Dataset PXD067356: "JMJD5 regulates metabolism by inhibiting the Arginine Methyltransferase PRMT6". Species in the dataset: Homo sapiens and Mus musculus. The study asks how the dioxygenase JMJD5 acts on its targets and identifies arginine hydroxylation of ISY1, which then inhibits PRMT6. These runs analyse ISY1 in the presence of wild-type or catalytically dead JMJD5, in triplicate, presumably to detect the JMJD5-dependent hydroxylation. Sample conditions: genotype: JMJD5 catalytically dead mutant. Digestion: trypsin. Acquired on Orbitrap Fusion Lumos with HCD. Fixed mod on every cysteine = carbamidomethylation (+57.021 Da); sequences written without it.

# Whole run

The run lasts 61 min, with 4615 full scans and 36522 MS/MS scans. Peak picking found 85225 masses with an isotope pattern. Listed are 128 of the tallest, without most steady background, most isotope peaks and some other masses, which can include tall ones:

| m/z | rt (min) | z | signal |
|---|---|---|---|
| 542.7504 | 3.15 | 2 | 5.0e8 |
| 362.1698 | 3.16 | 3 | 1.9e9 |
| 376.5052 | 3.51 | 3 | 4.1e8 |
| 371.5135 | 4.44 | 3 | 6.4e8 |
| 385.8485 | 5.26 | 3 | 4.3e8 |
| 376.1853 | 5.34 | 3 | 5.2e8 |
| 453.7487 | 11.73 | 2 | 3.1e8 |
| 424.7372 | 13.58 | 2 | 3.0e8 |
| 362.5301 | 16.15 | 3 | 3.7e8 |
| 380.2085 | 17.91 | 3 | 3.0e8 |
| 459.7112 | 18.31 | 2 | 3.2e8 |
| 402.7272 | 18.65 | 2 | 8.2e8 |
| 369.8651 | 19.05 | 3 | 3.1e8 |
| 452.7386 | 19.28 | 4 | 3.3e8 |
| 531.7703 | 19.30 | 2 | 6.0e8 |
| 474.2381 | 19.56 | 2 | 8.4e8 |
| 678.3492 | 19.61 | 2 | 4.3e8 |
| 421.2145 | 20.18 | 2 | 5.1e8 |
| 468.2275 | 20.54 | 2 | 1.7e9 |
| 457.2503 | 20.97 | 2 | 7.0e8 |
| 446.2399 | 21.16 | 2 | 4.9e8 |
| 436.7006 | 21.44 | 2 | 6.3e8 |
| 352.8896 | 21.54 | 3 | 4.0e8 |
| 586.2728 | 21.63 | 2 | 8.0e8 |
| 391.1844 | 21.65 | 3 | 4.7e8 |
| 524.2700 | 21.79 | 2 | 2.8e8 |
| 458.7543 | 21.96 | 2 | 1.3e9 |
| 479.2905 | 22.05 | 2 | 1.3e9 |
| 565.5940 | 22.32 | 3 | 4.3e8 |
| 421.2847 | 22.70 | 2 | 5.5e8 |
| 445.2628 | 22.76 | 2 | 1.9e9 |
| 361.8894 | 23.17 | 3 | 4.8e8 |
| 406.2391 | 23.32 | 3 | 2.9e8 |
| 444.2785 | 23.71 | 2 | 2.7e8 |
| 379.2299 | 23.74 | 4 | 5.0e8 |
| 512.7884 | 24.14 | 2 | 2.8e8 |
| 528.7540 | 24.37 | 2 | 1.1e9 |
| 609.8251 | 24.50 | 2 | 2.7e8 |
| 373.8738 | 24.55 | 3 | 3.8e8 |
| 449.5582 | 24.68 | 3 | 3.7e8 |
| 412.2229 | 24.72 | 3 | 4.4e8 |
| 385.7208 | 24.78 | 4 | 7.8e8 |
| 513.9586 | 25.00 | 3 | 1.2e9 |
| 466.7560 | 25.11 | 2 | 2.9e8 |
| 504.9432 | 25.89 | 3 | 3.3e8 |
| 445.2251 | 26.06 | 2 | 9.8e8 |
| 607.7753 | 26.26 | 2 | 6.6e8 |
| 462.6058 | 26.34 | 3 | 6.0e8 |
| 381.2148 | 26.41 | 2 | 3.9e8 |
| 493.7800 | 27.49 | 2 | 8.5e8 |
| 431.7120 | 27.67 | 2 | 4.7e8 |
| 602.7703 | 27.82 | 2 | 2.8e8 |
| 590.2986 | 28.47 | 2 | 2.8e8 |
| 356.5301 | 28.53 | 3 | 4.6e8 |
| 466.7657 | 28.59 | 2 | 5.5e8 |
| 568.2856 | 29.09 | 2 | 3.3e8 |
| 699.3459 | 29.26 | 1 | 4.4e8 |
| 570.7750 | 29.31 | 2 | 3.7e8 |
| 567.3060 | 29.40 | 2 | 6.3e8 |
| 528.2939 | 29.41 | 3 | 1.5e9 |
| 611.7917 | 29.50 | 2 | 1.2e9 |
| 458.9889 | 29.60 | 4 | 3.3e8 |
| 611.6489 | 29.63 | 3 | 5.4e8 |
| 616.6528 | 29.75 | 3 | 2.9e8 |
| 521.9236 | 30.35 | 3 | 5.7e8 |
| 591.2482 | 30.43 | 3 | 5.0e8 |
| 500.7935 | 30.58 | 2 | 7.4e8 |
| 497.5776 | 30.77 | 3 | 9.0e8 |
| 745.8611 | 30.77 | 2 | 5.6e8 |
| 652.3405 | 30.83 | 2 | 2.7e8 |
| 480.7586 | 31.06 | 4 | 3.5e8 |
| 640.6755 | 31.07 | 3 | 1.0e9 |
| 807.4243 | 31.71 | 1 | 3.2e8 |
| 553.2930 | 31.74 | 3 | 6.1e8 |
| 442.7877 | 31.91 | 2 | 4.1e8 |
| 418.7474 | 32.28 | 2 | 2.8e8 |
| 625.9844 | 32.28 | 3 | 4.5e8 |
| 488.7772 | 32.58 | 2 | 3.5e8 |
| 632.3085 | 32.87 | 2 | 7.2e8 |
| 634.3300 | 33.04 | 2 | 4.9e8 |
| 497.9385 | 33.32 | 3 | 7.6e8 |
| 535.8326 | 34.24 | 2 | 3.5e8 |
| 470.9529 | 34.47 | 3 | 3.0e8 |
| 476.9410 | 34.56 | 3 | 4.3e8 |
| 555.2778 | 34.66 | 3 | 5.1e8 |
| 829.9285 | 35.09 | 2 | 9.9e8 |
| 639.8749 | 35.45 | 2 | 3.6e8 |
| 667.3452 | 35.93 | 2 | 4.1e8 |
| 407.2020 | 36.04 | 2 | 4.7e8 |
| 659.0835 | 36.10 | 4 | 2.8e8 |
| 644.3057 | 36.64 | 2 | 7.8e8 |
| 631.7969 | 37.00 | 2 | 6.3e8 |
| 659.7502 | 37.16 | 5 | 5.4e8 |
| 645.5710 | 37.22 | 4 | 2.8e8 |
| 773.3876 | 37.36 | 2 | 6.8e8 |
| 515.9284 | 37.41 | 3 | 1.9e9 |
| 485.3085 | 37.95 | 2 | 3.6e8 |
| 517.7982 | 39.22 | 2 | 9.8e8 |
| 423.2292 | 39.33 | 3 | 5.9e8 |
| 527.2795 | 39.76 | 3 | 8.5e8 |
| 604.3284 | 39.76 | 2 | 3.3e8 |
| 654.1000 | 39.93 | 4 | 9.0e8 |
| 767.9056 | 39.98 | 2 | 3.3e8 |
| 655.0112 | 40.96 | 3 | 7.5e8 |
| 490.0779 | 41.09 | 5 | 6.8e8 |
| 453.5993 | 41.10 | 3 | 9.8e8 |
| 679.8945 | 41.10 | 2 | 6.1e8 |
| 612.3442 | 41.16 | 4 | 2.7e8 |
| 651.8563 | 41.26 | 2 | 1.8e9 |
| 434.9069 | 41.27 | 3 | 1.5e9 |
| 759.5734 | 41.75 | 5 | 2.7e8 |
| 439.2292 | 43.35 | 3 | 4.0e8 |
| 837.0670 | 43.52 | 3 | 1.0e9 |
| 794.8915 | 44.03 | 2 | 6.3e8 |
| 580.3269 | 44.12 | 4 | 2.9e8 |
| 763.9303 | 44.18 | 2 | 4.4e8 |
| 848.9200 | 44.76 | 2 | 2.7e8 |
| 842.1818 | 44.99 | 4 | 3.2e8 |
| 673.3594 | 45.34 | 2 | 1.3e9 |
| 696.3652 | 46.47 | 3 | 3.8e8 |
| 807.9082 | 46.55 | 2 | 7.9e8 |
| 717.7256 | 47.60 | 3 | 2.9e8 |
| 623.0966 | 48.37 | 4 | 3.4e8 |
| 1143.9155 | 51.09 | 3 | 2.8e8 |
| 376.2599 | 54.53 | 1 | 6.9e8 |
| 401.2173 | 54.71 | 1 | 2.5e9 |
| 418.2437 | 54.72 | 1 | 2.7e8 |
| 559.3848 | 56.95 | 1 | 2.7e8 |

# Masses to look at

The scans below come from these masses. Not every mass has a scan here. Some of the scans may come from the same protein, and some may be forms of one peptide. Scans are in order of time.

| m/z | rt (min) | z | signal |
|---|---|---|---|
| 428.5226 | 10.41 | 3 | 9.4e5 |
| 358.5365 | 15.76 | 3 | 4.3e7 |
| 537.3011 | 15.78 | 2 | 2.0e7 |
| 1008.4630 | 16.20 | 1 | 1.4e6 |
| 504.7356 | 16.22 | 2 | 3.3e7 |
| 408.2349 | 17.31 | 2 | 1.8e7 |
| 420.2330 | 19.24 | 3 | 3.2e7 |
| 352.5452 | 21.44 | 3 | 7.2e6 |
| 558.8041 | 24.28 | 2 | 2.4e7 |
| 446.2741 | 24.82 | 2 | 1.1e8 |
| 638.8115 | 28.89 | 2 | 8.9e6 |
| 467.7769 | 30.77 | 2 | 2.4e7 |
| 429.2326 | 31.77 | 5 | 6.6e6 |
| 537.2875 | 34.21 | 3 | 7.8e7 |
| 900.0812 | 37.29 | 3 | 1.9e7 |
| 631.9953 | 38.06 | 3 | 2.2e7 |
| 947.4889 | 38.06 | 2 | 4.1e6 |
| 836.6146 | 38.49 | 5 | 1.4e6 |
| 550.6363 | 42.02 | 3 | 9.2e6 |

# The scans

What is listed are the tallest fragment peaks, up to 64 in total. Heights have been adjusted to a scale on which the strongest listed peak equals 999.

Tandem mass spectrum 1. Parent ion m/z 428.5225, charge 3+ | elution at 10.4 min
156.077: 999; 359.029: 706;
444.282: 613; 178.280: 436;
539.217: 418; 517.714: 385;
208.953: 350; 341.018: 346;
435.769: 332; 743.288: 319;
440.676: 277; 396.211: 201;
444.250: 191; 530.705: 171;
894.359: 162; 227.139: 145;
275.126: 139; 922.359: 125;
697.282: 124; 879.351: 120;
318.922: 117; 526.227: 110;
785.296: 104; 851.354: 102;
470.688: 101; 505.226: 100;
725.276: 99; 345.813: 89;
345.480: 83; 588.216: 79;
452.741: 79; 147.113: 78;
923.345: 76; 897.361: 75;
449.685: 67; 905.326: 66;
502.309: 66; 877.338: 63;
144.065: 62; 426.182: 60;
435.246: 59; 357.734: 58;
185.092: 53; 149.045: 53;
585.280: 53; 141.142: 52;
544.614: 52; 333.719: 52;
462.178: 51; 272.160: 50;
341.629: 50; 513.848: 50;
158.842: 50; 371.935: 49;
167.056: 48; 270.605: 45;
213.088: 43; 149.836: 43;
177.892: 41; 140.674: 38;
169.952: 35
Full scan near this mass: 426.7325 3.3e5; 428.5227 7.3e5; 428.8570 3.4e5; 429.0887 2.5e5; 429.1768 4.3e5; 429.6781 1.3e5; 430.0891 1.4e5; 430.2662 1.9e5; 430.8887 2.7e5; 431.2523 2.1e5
Annotation: none
Proposed peptide: no peptide assigned

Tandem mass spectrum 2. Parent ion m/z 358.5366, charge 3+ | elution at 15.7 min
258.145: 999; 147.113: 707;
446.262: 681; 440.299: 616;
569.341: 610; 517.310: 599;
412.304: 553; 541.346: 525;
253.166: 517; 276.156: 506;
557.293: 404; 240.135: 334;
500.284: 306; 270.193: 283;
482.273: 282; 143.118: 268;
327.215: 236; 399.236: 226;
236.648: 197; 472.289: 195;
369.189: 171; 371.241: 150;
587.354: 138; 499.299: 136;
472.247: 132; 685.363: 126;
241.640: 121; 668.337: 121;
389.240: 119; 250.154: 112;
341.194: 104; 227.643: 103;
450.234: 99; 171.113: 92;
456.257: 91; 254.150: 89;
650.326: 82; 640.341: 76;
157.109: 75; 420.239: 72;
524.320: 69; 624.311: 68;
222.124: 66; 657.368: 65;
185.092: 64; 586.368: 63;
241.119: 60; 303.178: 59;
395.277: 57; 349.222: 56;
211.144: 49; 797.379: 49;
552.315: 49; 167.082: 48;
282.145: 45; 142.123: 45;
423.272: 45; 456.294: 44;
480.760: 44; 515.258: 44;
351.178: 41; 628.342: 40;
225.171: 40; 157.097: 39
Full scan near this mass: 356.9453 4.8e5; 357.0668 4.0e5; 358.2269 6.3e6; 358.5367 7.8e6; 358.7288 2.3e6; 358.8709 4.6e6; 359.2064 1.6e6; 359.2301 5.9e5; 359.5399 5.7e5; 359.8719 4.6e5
Annotation:
  147.11 y1 +K
  276.16 y2 +E
  389.24 y3 +I
  446.26 y4 +G
  480.76 y8(2+)
  270.19 b2 +LR
  399.24 b3 +E
  500.28 b4 +T
  628.34 b5 +Q
  685.36 b6 +G
  258.15 y2-H2O
  557.29 y5-NH3
  472.25 y8-NH3(2+)
  253.17 b2-NH3
  482.27 b4-H2O
  241.64 b4-H2O(2+)
  668.34 b6-NH3
  371.24 a3
  472.29 a4
  657.37 a6
  143.12 GI-CO internal
  171.11 GI internal
  515.26 RETQ internal
Proposed peptide: LRETQGIEK [99%]
Protein: Catenin delta-1 (CTNND1, O60716)

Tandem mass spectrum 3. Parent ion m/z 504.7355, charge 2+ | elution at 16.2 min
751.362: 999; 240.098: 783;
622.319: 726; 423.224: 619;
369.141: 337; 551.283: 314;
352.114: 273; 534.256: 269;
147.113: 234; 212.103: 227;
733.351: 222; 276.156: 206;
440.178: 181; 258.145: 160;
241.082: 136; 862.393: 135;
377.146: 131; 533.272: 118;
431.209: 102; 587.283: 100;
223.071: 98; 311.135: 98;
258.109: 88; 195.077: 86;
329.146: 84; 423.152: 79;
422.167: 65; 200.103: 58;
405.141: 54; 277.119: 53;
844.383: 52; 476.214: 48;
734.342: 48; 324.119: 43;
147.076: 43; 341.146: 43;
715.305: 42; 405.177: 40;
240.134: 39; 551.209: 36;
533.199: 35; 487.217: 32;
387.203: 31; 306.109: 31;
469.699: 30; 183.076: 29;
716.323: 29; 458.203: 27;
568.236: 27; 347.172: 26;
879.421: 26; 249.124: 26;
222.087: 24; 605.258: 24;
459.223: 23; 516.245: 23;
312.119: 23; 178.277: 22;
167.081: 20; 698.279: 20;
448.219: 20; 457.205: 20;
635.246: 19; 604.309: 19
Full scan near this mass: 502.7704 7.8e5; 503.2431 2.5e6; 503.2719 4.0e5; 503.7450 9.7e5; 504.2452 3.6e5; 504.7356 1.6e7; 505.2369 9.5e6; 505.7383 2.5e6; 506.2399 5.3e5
Annotation:
  147.11 y1 +K
  276.16 y2 +E
  423.22 y3 +F
  551.28 y4 +Q
  622.32 y5 +A
  751.36 y6 +E
  879.42 y7 +Q
  258.11 b2 +EQ
  258.15 y2-H2O
  533.27 y4-H2O
  534.26 y4-NH3
  604.31 y5-H2O
  733.35 y6-H2O
  734.34 y6-NH3
  862.39 y7-NH3
  431.21 y7-H2O(2+)
  240.10 b2-H2O
  241.08 b2-NH3
  369.14 b3-H2O
  440.18 b4-H2O
  568.24 b5-H2O
  715.31 b6-H2O
  200.10 AQ internal
  249.12 FE-CO internal
  277.12 FE internal
  311.14 QEA-H2O internal
  329.15 QEA internal
  347.17 AQF internal
  405.18 QFE internal
  457.21 QEAQ internal
  476.21 EAQF internal
Proposed peptide: EQEAQFEK [99%]
Protein: Catenin delta-1 (CTNND1, O60716)

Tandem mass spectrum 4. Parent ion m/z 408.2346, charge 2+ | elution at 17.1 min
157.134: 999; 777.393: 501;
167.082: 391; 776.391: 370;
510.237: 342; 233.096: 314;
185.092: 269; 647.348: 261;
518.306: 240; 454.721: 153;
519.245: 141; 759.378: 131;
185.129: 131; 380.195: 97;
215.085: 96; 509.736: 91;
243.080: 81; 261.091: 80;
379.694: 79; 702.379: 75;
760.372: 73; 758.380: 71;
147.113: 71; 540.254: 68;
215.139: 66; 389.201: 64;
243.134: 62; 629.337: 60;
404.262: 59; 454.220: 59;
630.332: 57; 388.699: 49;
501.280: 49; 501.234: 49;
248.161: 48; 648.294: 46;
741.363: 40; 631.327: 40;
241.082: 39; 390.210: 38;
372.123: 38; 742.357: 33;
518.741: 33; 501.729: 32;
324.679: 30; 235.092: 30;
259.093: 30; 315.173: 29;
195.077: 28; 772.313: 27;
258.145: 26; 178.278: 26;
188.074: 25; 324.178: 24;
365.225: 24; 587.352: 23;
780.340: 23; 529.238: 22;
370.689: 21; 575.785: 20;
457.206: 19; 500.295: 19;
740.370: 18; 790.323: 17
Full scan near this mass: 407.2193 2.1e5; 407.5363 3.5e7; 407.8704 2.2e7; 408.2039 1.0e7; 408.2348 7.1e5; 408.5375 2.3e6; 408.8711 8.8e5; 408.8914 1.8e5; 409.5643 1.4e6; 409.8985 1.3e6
Annotation: none
Proposed peptide: no peptide assigned

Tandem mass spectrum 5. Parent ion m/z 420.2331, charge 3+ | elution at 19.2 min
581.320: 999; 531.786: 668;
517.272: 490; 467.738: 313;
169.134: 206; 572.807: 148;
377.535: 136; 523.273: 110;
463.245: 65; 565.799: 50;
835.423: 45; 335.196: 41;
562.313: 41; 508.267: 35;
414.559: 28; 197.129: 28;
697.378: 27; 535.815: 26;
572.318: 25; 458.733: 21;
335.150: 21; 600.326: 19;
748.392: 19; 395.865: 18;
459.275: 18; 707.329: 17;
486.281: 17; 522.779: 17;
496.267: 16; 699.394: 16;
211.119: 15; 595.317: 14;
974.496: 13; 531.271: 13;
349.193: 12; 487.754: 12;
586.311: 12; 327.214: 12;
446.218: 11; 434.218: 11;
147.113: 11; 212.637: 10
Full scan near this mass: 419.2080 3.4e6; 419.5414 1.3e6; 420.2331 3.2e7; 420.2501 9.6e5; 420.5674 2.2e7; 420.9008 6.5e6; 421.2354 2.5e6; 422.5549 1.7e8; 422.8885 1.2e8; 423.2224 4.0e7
Annotation:
  147.11 y1 +K
  463.25 y3 +CR
  562.31 y4 +V
  748.39 y5 +W
  835.42 y6 +S
  496.27 y7(2+) +R
  531.79 y8(2+) +A
  581.32 y9(2+) +V
  197.13 b2 +PV
  212.64 b4(2+) +AR
  697.38 b6 +SW
  349.19 b6(2+)
  446.22 y3-NH3
  974.50 y7-NH3
  487.75 y7-NH3(2+)
  522.78 y8-H2O(2+)
  523.27 y8-NH3(2+)
  572.32 y9-H2O(2+)
  572.81 y9-NH3(2+)
  169.13 a2
  414.56 parent-NH3(3+)
  327.21 VAR internal
Proposed peptide: PVARSWVCRK [99%]
Protein: Small ribosomal subunit protein uS4 (RPS9, P46781)

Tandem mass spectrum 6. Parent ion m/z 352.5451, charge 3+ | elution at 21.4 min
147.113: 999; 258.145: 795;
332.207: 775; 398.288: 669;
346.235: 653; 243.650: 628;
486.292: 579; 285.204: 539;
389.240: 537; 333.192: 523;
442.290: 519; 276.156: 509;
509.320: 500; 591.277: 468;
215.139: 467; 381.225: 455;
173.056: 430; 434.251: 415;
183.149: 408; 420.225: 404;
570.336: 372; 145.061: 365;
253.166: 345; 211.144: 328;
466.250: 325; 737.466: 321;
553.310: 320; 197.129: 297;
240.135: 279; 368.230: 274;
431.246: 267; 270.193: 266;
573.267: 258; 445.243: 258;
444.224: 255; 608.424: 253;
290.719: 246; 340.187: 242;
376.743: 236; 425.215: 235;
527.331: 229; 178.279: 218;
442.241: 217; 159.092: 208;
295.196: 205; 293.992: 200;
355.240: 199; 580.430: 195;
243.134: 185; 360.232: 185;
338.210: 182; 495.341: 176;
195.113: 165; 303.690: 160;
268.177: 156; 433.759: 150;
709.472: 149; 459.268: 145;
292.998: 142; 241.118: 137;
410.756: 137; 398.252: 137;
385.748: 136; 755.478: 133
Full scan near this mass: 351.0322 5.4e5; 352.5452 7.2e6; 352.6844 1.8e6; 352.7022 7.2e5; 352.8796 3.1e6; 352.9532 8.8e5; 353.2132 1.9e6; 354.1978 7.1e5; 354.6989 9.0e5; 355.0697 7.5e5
Annotation:
  147.11 y1 +K
  276.16 y2 +E
  389.24 y3 +L
  486.29 y4 +P
  243.65 y4(2+)
  385.75 y6(2+) +RK
  442.29 y7(2+) +L
  295.20 y7(3+)
  173.06 b1 +(carb)-E
  442.24 b3 +LR
  570.34 b4 +K
  376.74 y6-H2O(2+)
  425.22 b3-NH3
  553.31 b4-NH3
  145.06 a1
  258.15 a2
  340.19 PLE internal
  398.29 LRK internal
  495.34 LRKP internal
Proposed peptide: (carb)-ELRKPLEK [90%]
Protein: Catenin delta-1 (CTNND1, O60716)

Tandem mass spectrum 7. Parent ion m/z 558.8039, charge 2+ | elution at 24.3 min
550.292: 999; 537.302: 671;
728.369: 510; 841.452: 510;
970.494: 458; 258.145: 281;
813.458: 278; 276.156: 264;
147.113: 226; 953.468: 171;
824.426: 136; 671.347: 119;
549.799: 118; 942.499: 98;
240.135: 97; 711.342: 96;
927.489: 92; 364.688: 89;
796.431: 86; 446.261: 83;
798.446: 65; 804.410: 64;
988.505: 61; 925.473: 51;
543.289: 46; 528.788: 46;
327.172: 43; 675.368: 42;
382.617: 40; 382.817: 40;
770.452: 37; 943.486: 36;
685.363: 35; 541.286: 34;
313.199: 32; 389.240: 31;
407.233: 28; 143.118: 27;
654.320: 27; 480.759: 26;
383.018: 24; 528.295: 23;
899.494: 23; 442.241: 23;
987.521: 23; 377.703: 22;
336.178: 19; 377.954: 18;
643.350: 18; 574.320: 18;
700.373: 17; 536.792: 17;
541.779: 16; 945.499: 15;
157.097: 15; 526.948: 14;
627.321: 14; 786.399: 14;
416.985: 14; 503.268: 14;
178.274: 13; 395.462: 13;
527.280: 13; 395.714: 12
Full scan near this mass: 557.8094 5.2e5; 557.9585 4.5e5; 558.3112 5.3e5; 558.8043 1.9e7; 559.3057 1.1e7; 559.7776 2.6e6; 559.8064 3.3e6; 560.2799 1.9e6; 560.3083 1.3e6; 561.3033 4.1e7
Compared with scan 2, this peptide measures about 43.01 Da heavier. Shared peaks include scan 2's y1, y2, y3, y4 and y8(2+). Shifted by that mass: scan 2's b2 to 313.20, b3 to 442.24, b4 to 543.29, b5 to 671.35, b6 to 728.37.
Annotation:
  147.11 y1 +K
  276.16 y2 +E
  389.24 y3 +I
  446.26 y4 +G
  574.32 y5 +Q
  675.37 y6 +T
  804.41 y7 +E
  480.76 y8(2+) +R
  157.10 b1 +(carb)-L
  313.20 b2 +R
  442.24 b3 +E
  543.29 b4 +T
  671.35 b5 +Q
  336.18 b5(2+)
  728.37 b6 +G
  364.69 b6(2+)
  841.45 b7 +I
  970.49 b8 +E
  258.15 y2-H2O
  786.40 y7-H2O
  942.50 y8-H2O
  943.49 y8-NH3
  654.32 b5-NH3
  327.17 b5-H2O(2+)
  711.34 b6-NH3
  824.43 b7-NH3
  953.47 b8-NH3
  643.35 a5
  700.37 a6
  813.46 a7
  549.80 parent-H2O(2+)
  550.29 parent-NH3(2+)
Proposed peptide: (carb)-LRETQGIEK [85%]
Protein: Catenin delta-1 (CTNND1, O60716)

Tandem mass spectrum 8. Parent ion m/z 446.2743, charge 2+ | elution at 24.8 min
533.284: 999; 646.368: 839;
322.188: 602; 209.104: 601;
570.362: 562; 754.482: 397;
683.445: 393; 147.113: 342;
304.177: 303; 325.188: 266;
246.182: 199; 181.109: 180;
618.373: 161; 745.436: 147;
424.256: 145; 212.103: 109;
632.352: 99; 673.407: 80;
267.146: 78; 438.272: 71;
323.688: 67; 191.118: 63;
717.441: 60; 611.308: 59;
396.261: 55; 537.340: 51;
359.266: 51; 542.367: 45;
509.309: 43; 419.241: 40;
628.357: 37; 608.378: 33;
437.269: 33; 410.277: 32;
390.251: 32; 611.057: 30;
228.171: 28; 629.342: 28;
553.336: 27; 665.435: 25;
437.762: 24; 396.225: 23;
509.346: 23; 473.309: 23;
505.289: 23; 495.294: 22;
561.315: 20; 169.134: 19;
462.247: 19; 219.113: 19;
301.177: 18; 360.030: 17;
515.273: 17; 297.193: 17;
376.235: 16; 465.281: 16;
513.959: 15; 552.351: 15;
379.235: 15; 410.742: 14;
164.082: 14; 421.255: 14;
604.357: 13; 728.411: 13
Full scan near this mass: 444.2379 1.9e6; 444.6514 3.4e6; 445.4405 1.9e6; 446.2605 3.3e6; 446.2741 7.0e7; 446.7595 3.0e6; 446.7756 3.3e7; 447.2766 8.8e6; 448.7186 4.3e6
Annotation:
  147.11 y1 +K
  246.18 y2 +V
  359.27 y3 +L
  473.31 y4 +N
  570.36 y5 +P
  683.45 y6 +I
  754.48 y7 +A
  209.10 b2 +HA
  322.19 b3 +I
  419.24 b4 +P
  533.28 b5 +N
  267.15 b5(2+)
  646.37 b6 +L
  323.69 b6(2+)
  745.44 b7 +V
  228.17 y2-H2O
  553.34 y5-NH3
  304.18 b3-H2O
  515.27 b5-H2O
  628.36 b6-H2O
  629.34 b6-NH3
  728.41 b7-NH3
  181.11 a2
  505.29 a5
  618.37 a6
  717.44 a7
  437.27 parent-H2O(2+)
  437.76 parent-NH3(2+)
  212.10 PN internal
  325.19 IPN internal
  396.23 AIPN internal
  424.26 PNLV internal
  438.27 IPNL internal
Proposed peptide: HAIPNLVK [99%]
Protein: Catenin delta-1 (CTNND1, O60716)

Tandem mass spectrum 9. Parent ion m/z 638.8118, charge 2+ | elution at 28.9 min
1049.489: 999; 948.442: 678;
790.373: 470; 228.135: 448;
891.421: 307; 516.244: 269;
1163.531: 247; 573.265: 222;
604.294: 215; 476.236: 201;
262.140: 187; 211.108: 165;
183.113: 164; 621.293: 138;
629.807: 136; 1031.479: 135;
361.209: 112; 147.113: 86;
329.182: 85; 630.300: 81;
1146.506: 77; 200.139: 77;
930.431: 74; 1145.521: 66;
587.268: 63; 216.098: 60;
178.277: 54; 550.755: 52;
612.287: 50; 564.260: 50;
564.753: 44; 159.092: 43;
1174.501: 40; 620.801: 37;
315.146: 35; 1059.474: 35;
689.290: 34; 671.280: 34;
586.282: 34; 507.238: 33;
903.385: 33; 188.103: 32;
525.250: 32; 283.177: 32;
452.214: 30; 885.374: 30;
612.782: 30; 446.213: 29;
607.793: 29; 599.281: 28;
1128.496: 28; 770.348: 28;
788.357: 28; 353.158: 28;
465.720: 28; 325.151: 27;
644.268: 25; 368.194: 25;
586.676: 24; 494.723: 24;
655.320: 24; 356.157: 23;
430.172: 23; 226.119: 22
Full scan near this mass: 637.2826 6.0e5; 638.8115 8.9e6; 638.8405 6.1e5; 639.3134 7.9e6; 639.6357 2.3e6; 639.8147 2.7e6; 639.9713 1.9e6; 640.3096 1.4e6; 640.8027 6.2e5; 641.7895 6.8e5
Annotation:
  147.11 y1 +K
  262.14 y2 +D
  361.21 y3 +V
  476.24 y4 +D
  604.29 y5 +Q
  790.37 y6 +W
  891.42 y7 +T
  446.21 y7(2+)
  948.44 y8 +G
  1049.49 y9 +T
  525.25 y9(2+)
  1163.53 y10 +N
  228.14 b2 +LN
  329.18 b3 +T
  586.28 y5-H2O
  587.27 y5-NH3
  930.43 y8-H2O
  465.72 y8-H2O(2+)
  1031.48 y9-H2O
  516.24 y9-H2O(2+)
  1145.52 y10-H2O
  1146.51 y10-NH3
  573.27 y10-H2O(2+)
  211.11 b2-NH3
  368.19 b4-H2O
  655.32 b6-H2O
  200.14 a2
  629.81 parent-H2O(2+)
  630.30 parent-NH3(2+)
  188.10 NT-CO internal
  216.10 NT internal
  315.15 WQ internal
  430.17 WQD internal
  159.09 immonium W
Proposed peptide: LNTGTWQDVDK [99%]
Protein: Bifunctional peptidase and arginyl-hydroxylase JMJD5 (KDM8, Q8N371)

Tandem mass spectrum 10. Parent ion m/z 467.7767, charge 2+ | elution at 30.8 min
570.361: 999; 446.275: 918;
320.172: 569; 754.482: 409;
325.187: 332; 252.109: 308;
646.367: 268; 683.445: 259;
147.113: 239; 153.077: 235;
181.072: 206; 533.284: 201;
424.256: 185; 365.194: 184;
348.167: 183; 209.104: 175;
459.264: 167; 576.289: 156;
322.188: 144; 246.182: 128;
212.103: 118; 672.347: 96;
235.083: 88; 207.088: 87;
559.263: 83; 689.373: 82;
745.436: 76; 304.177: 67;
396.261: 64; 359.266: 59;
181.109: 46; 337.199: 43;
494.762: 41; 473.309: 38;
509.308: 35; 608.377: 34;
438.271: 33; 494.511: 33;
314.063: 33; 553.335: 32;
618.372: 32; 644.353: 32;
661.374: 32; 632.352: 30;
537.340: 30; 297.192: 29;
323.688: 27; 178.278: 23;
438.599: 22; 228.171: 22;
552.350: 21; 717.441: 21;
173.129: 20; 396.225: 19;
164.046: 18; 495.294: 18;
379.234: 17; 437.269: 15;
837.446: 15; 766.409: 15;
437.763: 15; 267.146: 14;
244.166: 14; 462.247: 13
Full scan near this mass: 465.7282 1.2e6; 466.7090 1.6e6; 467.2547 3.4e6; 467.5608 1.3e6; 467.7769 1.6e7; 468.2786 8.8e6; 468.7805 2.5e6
Against scan 8, the neutral mass is about 43.00 Da heavier. Shared peaks include that scan's y1, y2, y3, y4, y5, y6 and y7. Moved by the same mass: that scan's b2 to 252.11, b3 to 365.19, b4 to 462.25, b5 to 576.29, b6 to 689.37.
Annotation:
  147.11 y1 +K
  246.18 y2 +V
  359.27 y3 +L
  473.31 y4 +N
  570.36 y5 +P
  683.45 y6 +I
  754.48 y7 +A
  181.07 b1 +(carb)-H
  252.11 b2 +A
  365.19 b3 +I
  462.25 b4 +P
  576.29 b5 +N
  689.37 b6 +L
  228.17 y2-H2O
  553.34 y5-NH3
  559.26 b5-NH3
  672.35 b6-NH3
  153.08 a1
  337.20 a3
  661.37 a6
  459.26 parent-NH3(2+)
  212.10 PN internal
  325.19 IPN internal
  396.23 AIPN internal
  424.26 PNLV internal
  438.27 IPNL internal
Proposed peptide: (carb)-HAIPNLVK [90%]
Protein: Catenin delta-1 (CTNND1, O60716)

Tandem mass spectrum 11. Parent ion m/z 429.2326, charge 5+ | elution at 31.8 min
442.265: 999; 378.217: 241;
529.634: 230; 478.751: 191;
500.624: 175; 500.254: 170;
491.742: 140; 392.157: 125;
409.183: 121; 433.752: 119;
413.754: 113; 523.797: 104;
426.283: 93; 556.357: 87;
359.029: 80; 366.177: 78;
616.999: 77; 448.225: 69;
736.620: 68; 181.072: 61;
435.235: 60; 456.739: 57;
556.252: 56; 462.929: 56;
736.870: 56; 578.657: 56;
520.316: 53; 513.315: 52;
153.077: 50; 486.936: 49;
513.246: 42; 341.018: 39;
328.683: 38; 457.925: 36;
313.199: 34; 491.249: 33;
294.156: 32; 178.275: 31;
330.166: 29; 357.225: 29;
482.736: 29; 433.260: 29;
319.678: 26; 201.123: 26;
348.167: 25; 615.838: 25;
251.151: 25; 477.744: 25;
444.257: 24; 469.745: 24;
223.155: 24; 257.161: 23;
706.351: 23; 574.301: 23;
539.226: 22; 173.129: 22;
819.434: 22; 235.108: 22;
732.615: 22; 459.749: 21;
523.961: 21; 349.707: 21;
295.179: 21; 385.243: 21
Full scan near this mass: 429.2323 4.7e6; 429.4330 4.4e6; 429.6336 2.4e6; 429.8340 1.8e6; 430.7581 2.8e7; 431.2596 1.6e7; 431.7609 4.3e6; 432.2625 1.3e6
Annotation:
  556.36 y5
  385.24 y7(2+) +GR
  413.75 y8(2+) +G
  442.27 y9(2+) +G
  295.18 y9(3+)
  523.80 y10(2+) +Y
  615.84 y12(2+) +SP
  462.93 y13(3+) +R
  500.62 y14(3+) +L
  529.63 y15(3+) +S
  578.66 y16(3+) +F
  617.00 y17(3+) +D
  181.07 b1 +(carb)-H
  294.16 b2 +I
  409.18 b3 +D
  556.25 b4 +F
  456.74 b7(2+) +SLR
  500.25 b8(2+) +S
  433.75 y9-NH3(2+)
  448.23 b7-NH3(2+)
  491.25 b8-H2O(2+)
  491.74 b8-NH3(2+)
  153.08 a1
  173.13 SL-CO internal
  201.12 SL internal
  235.11 FS internal
  313.20 GRV internal
  357.23 SLR internal
  444.26 SLRS internal
Proposed peptide: (carb)-HIDFSLRSPYGGGRPGRVK [90%]
Protein: Small ribosomal subunit protein uS4 (RPS9, P46781)

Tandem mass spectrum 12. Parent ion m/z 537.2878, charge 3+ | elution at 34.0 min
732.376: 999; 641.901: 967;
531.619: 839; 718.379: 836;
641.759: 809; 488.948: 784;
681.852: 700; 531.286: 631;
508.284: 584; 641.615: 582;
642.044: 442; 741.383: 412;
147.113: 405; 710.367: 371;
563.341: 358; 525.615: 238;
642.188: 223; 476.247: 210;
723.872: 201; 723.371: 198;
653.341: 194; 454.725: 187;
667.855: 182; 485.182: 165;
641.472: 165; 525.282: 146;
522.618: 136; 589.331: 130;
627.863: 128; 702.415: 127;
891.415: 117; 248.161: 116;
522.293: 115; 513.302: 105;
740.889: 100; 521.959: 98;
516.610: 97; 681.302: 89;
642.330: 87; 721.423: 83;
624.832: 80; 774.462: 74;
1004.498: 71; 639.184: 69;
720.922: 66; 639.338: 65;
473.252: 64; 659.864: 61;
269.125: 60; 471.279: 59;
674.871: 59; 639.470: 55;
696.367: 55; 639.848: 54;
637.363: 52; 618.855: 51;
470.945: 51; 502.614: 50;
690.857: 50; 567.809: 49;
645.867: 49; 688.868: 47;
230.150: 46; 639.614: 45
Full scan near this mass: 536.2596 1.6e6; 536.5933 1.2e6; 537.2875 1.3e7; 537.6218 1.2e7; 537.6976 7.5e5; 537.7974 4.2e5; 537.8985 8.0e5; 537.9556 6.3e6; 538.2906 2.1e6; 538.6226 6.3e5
Annotation:
  147.11 y1 +K
  248.16 y2 +T
  476.25 y4 +MP
  589.33 y5 +L
  702.42 y6 +L
  230.15 y2-H2O
  891.42 b7-NH3
  1004.50 b8-NH3
  531.29 parent-H2O(3+)
  531.62 parent-NH3(3+)
Proposed peptide: M(ox)FVQLWSLLMPTK [35%]
Protein: ELMO domain-containing protein (Elmod2, Q8BHP4, Mus musculus), if the peptide is right

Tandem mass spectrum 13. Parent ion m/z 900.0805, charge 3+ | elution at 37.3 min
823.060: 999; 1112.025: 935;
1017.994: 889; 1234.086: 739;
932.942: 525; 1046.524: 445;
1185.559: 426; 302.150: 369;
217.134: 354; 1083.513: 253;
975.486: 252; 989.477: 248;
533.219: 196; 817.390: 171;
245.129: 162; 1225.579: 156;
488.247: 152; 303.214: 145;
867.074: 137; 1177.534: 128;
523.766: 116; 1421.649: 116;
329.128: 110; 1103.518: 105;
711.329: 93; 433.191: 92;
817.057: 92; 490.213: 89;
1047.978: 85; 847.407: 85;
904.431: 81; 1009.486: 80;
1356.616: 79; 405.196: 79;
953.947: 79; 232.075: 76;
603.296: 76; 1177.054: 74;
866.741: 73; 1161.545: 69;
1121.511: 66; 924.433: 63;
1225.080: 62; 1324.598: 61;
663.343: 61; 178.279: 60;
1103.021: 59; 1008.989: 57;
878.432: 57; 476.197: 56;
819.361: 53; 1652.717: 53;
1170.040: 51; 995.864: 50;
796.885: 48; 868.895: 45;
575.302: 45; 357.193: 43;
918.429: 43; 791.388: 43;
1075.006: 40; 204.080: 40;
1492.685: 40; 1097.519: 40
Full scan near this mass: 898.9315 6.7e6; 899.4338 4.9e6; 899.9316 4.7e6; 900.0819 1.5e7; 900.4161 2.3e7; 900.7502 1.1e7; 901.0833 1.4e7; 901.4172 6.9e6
Annotation: none
Proposed peptide: unassigned

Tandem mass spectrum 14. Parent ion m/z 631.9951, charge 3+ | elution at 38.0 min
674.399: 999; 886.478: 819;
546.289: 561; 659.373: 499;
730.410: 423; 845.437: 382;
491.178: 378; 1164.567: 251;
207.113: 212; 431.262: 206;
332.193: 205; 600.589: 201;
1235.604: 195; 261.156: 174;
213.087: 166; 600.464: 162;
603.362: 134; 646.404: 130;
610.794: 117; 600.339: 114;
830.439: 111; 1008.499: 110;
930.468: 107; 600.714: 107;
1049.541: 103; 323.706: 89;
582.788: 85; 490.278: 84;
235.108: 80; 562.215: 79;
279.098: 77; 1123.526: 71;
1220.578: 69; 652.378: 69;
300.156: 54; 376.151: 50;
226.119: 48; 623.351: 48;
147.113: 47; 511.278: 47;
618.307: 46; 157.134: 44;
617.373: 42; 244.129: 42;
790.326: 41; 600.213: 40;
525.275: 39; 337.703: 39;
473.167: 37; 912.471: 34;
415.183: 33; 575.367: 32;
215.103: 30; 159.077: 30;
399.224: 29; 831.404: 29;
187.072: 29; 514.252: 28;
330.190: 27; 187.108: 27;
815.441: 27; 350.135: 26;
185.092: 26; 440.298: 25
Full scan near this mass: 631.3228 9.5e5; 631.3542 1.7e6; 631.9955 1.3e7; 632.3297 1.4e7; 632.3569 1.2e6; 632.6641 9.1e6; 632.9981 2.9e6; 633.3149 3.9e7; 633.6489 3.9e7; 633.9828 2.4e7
Annotation:
  147.11 y1 +K
  261.16 y2 +N
  332.19 y3 +A
  431.26 y4 +V
  546.29 y5 +D
  659.37 y6 +L
  330.19 y6(2+)
  730.41 y7 +A
  845.44 y8 +D
  1008.50 y9 +Y
  1123.53 y10 +D
  1220.58 y11 +P
  610.79 y11(2+)
  830.44 y15(2+)
  235.11 b2 +AY
  490.28 b4 +VR
  603.36 b5 +L
  674.40 b6 +A
  337.70 b6(2+)
  886.48 b8 +PD
  1049.54 b9 +Y
  525.28 b9(2+)
  1164.57 b10 +D
  582.79 b10(2+)
  1235.60 b11 +A
  618.31 b11(2+)
  244.13 y2-NH3
  207.11 a2
  575.37 a5
  646.40 a6
  159.08 DA-CO internal
  185.09 PD-CO internal
  187.07 DA internal
  187.11 DV-CO internal
  213.09 PD internal
  215.10 DV internal
  279.10 DY internal
  300.16 DAL internal
  350.14 YDA internal
  376.15 PDY internal
  399.22 ALDV internal
  415.18 DALD internal
  440.30 VRLA internal
  491.18 PDYD internal
  562.22 PDYDA internal
Proposed peptide: AYVRLAPDYDALDVANK [99%]
Protein: Large ribosomal subunit protein uL23 (RPL23A, P62750)

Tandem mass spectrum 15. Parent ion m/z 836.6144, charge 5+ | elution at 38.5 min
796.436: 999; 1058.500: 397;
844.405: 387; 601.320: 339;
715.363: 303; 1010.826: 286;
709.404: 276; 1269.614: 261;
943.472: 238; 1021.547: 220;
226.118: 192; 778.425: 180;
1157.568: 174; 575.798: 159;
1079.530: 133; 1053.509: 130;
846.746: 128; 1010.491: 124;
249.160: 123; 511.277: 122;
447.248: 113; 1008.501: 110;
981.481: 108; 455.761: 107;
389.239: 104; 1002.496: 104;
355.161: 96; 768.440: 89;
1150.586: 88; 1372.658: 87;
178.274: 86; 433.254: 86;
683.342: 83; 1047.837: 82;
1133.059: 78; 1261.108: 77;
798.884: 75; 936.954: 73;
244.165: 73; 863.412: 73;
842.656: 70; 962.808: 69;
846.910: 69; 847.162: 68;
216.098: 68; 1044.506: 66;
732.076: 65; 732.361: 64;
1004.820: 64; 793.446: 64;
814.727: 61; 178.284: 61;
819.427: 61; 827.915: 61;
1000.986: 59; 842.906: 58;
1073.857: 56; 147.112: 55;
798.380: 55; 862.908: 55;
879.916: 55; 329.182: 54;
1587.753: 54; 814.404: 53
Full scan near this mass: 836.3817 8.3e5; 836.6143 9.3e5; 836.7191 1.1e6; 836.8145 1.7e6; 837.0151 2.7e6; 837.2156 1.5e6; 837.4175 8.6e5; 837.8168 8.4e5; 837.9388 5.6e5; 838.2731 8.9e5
Annotation:
  147.11 y1 +K
  389.24 y3 +LE
  601.32 y5 +PD
  715.36 y6 +N
  844.41 y7 +E
  943.47 y8 +V
  1058.50 y9 +D
  1157.57 y10 +V
  1372.66 y12 +SQ
  1587.75 y14 +NT
  862.91 y15(2+) +H
  1269.61 y22(2+)
  846.75 y22(3+)
  981.48 y26(3+)
  1010.49 y27(3+) +S
  1053.51 y28(3+) +E
  433.25 b3 +YIR
  709.40 b5 +LY
  796.44 b6 +S
  447.25 b7(2+) +P
  1021.55 b8 +Q
  511.28 b8(2+)
  1150.59 b9 +E
  575.80 b9(2+)
  683.34 b12(2+) +SGA
  1079.53 b28(3+)
  1261.11 y22-NH3(2+)
  778.43 b6-H2O
  249.16 a2
  768.44 a6
  216.10 NT internal
  226.12 PQ internal
  329.18 SGAL internal
  355.16 PQE internal
  863.41 y15(2+) iso1
  1010.83 y27(3+) iso1
Proposed peptide: YIRLYSPQESGALYPHDTHLLHNTSQVDVENPDLEK [99%]
Protein: Bifunctional peptidase and arginyl-hydroxylase JMJD5 (KDM8, Q8N371)

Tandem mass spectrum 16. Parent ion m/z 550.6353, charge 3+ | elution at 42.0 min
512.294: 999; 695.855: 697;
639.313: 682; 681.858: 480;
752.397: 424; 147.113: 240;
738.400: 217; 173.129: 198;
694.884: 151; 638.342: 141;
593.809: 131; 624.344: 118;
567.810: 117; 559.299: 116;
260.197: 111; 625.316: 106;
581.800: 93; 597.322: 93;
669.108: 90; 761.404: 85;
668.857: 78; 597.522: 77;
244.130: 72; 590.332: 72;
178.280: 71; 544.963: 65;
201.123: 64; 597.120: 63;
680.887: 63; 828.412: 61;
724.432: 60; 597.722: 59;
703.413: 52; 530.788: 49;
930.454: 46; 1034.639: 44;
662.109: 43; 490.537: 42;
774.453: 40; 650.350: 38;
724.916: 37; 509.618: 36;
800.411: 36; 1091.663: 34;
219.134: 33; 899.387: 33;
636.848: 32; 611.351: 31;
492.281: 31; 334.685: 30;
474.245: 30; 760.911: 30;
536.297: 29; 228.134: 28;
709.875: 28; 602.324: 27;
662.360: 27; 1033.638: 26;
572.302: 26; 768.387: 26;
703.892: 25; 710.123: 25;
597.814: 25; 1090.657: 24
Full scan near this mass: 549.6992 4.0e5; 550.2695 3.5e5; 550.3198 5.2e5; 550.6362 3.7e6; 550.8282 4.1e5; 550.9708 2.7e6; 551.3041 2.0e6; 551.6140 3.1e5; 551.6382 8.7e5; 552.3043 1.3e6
Annotation:
  147.11 y1 +K
  260.20 y2 +L
  590.33 y5 +GCL
  703.41 y6 +I
  774.45 y7 +A
  512.29 y12(3+)
  474.25 b7(2+)
  530.79 b8(2+) +I
  559.30 b9(2+) +G
  639.31 b10(2+) +C
  695.86 b11(2+) +L
  752.40 b12(2+) +L
  930.45 b7-NH3
  544.96 parent-NH3(3+)
Proposed peptide: DWRRVYAIGCLLK [99%]
Protein: Bifunctional peptidase and arginyl-hydroxylase JMJD5 (KDM8, Q8N371)

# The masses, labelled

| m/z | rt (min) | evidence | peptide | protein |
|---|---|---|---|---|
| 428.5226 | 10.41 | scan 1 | no label | - |
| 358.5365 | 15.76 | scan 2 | LRETQGIEK | CTNND1 |
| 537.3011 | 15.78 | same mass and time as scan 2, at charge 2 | LRETQGIEK | CTNND1 |
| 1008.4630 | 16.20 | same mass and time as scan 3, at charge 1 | EQEAQFEK | CTNND1 |
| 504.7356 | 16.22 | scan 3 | EQEAQFEK | CTNND1 |
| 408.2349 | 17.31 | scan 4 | no label | - |
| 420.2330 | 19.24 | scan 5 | PVARSWVCRK | RPS9 |
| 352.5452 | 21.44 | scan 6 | (carb)-ELRKPLEK | CTNND1 |
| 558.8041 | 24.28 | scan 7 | (carb)-LRETQGIEK | CTNND1 |
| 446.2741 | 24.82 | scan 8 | HAIPNLVK | CTNND1 |
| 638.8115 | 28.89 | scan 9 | LNTGTWQDVDK | KDM8 |
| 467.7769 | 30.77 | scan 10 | (carb)-HAIPNLVK | CTNND1 |
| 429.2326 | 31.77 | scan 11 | (carb)-HIDFSLRSPYGGGRPGRVK | RPS9 |
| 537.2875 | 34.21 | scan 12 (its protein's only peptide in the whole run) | M(ox)FVQLWSLLMPTK (only a guess) | Elmod2, if the peptide is right (rests on one peptide) |
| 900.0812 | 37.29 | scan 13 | no label | - |
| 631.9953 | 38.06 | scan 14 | AYVRLAPDYDALDVANK | RPL23A |
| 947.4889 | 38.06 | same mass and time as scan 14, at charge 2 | AYVRLAPDYDALDVANK | RPL23A |
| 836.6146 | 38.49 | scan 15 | YIRLYSPQESGALYPHDTHLLHNTSQVDVENPDLEK | KDM8 |
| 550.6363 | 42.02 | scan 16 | DWRRVYAIGCLLK | KDM8 |

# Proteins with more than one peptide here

- Scans 2, 3, 6, 7, 8 and 10: 4 peptides of Catenin delta-1 (CTNND1, O60716). These scans cover residues 18-25, 750-757, 796-804 and 834-841 of its 968 residues.
- Scans 5 and 11: 2 peptides of Small ribosomal subunit protein uS4 (RPS9, P46781). These scans cover residues 2-11 and 156-174 of its 194 residues.
- Scans 9, 15 and 16: 3 peptides of Bifunctional peptidase and arginyl-hydroxylase JMJD5 (KDM8, Q8N371). These scans cover residues 79-102 and 337-372 of its 416 residues.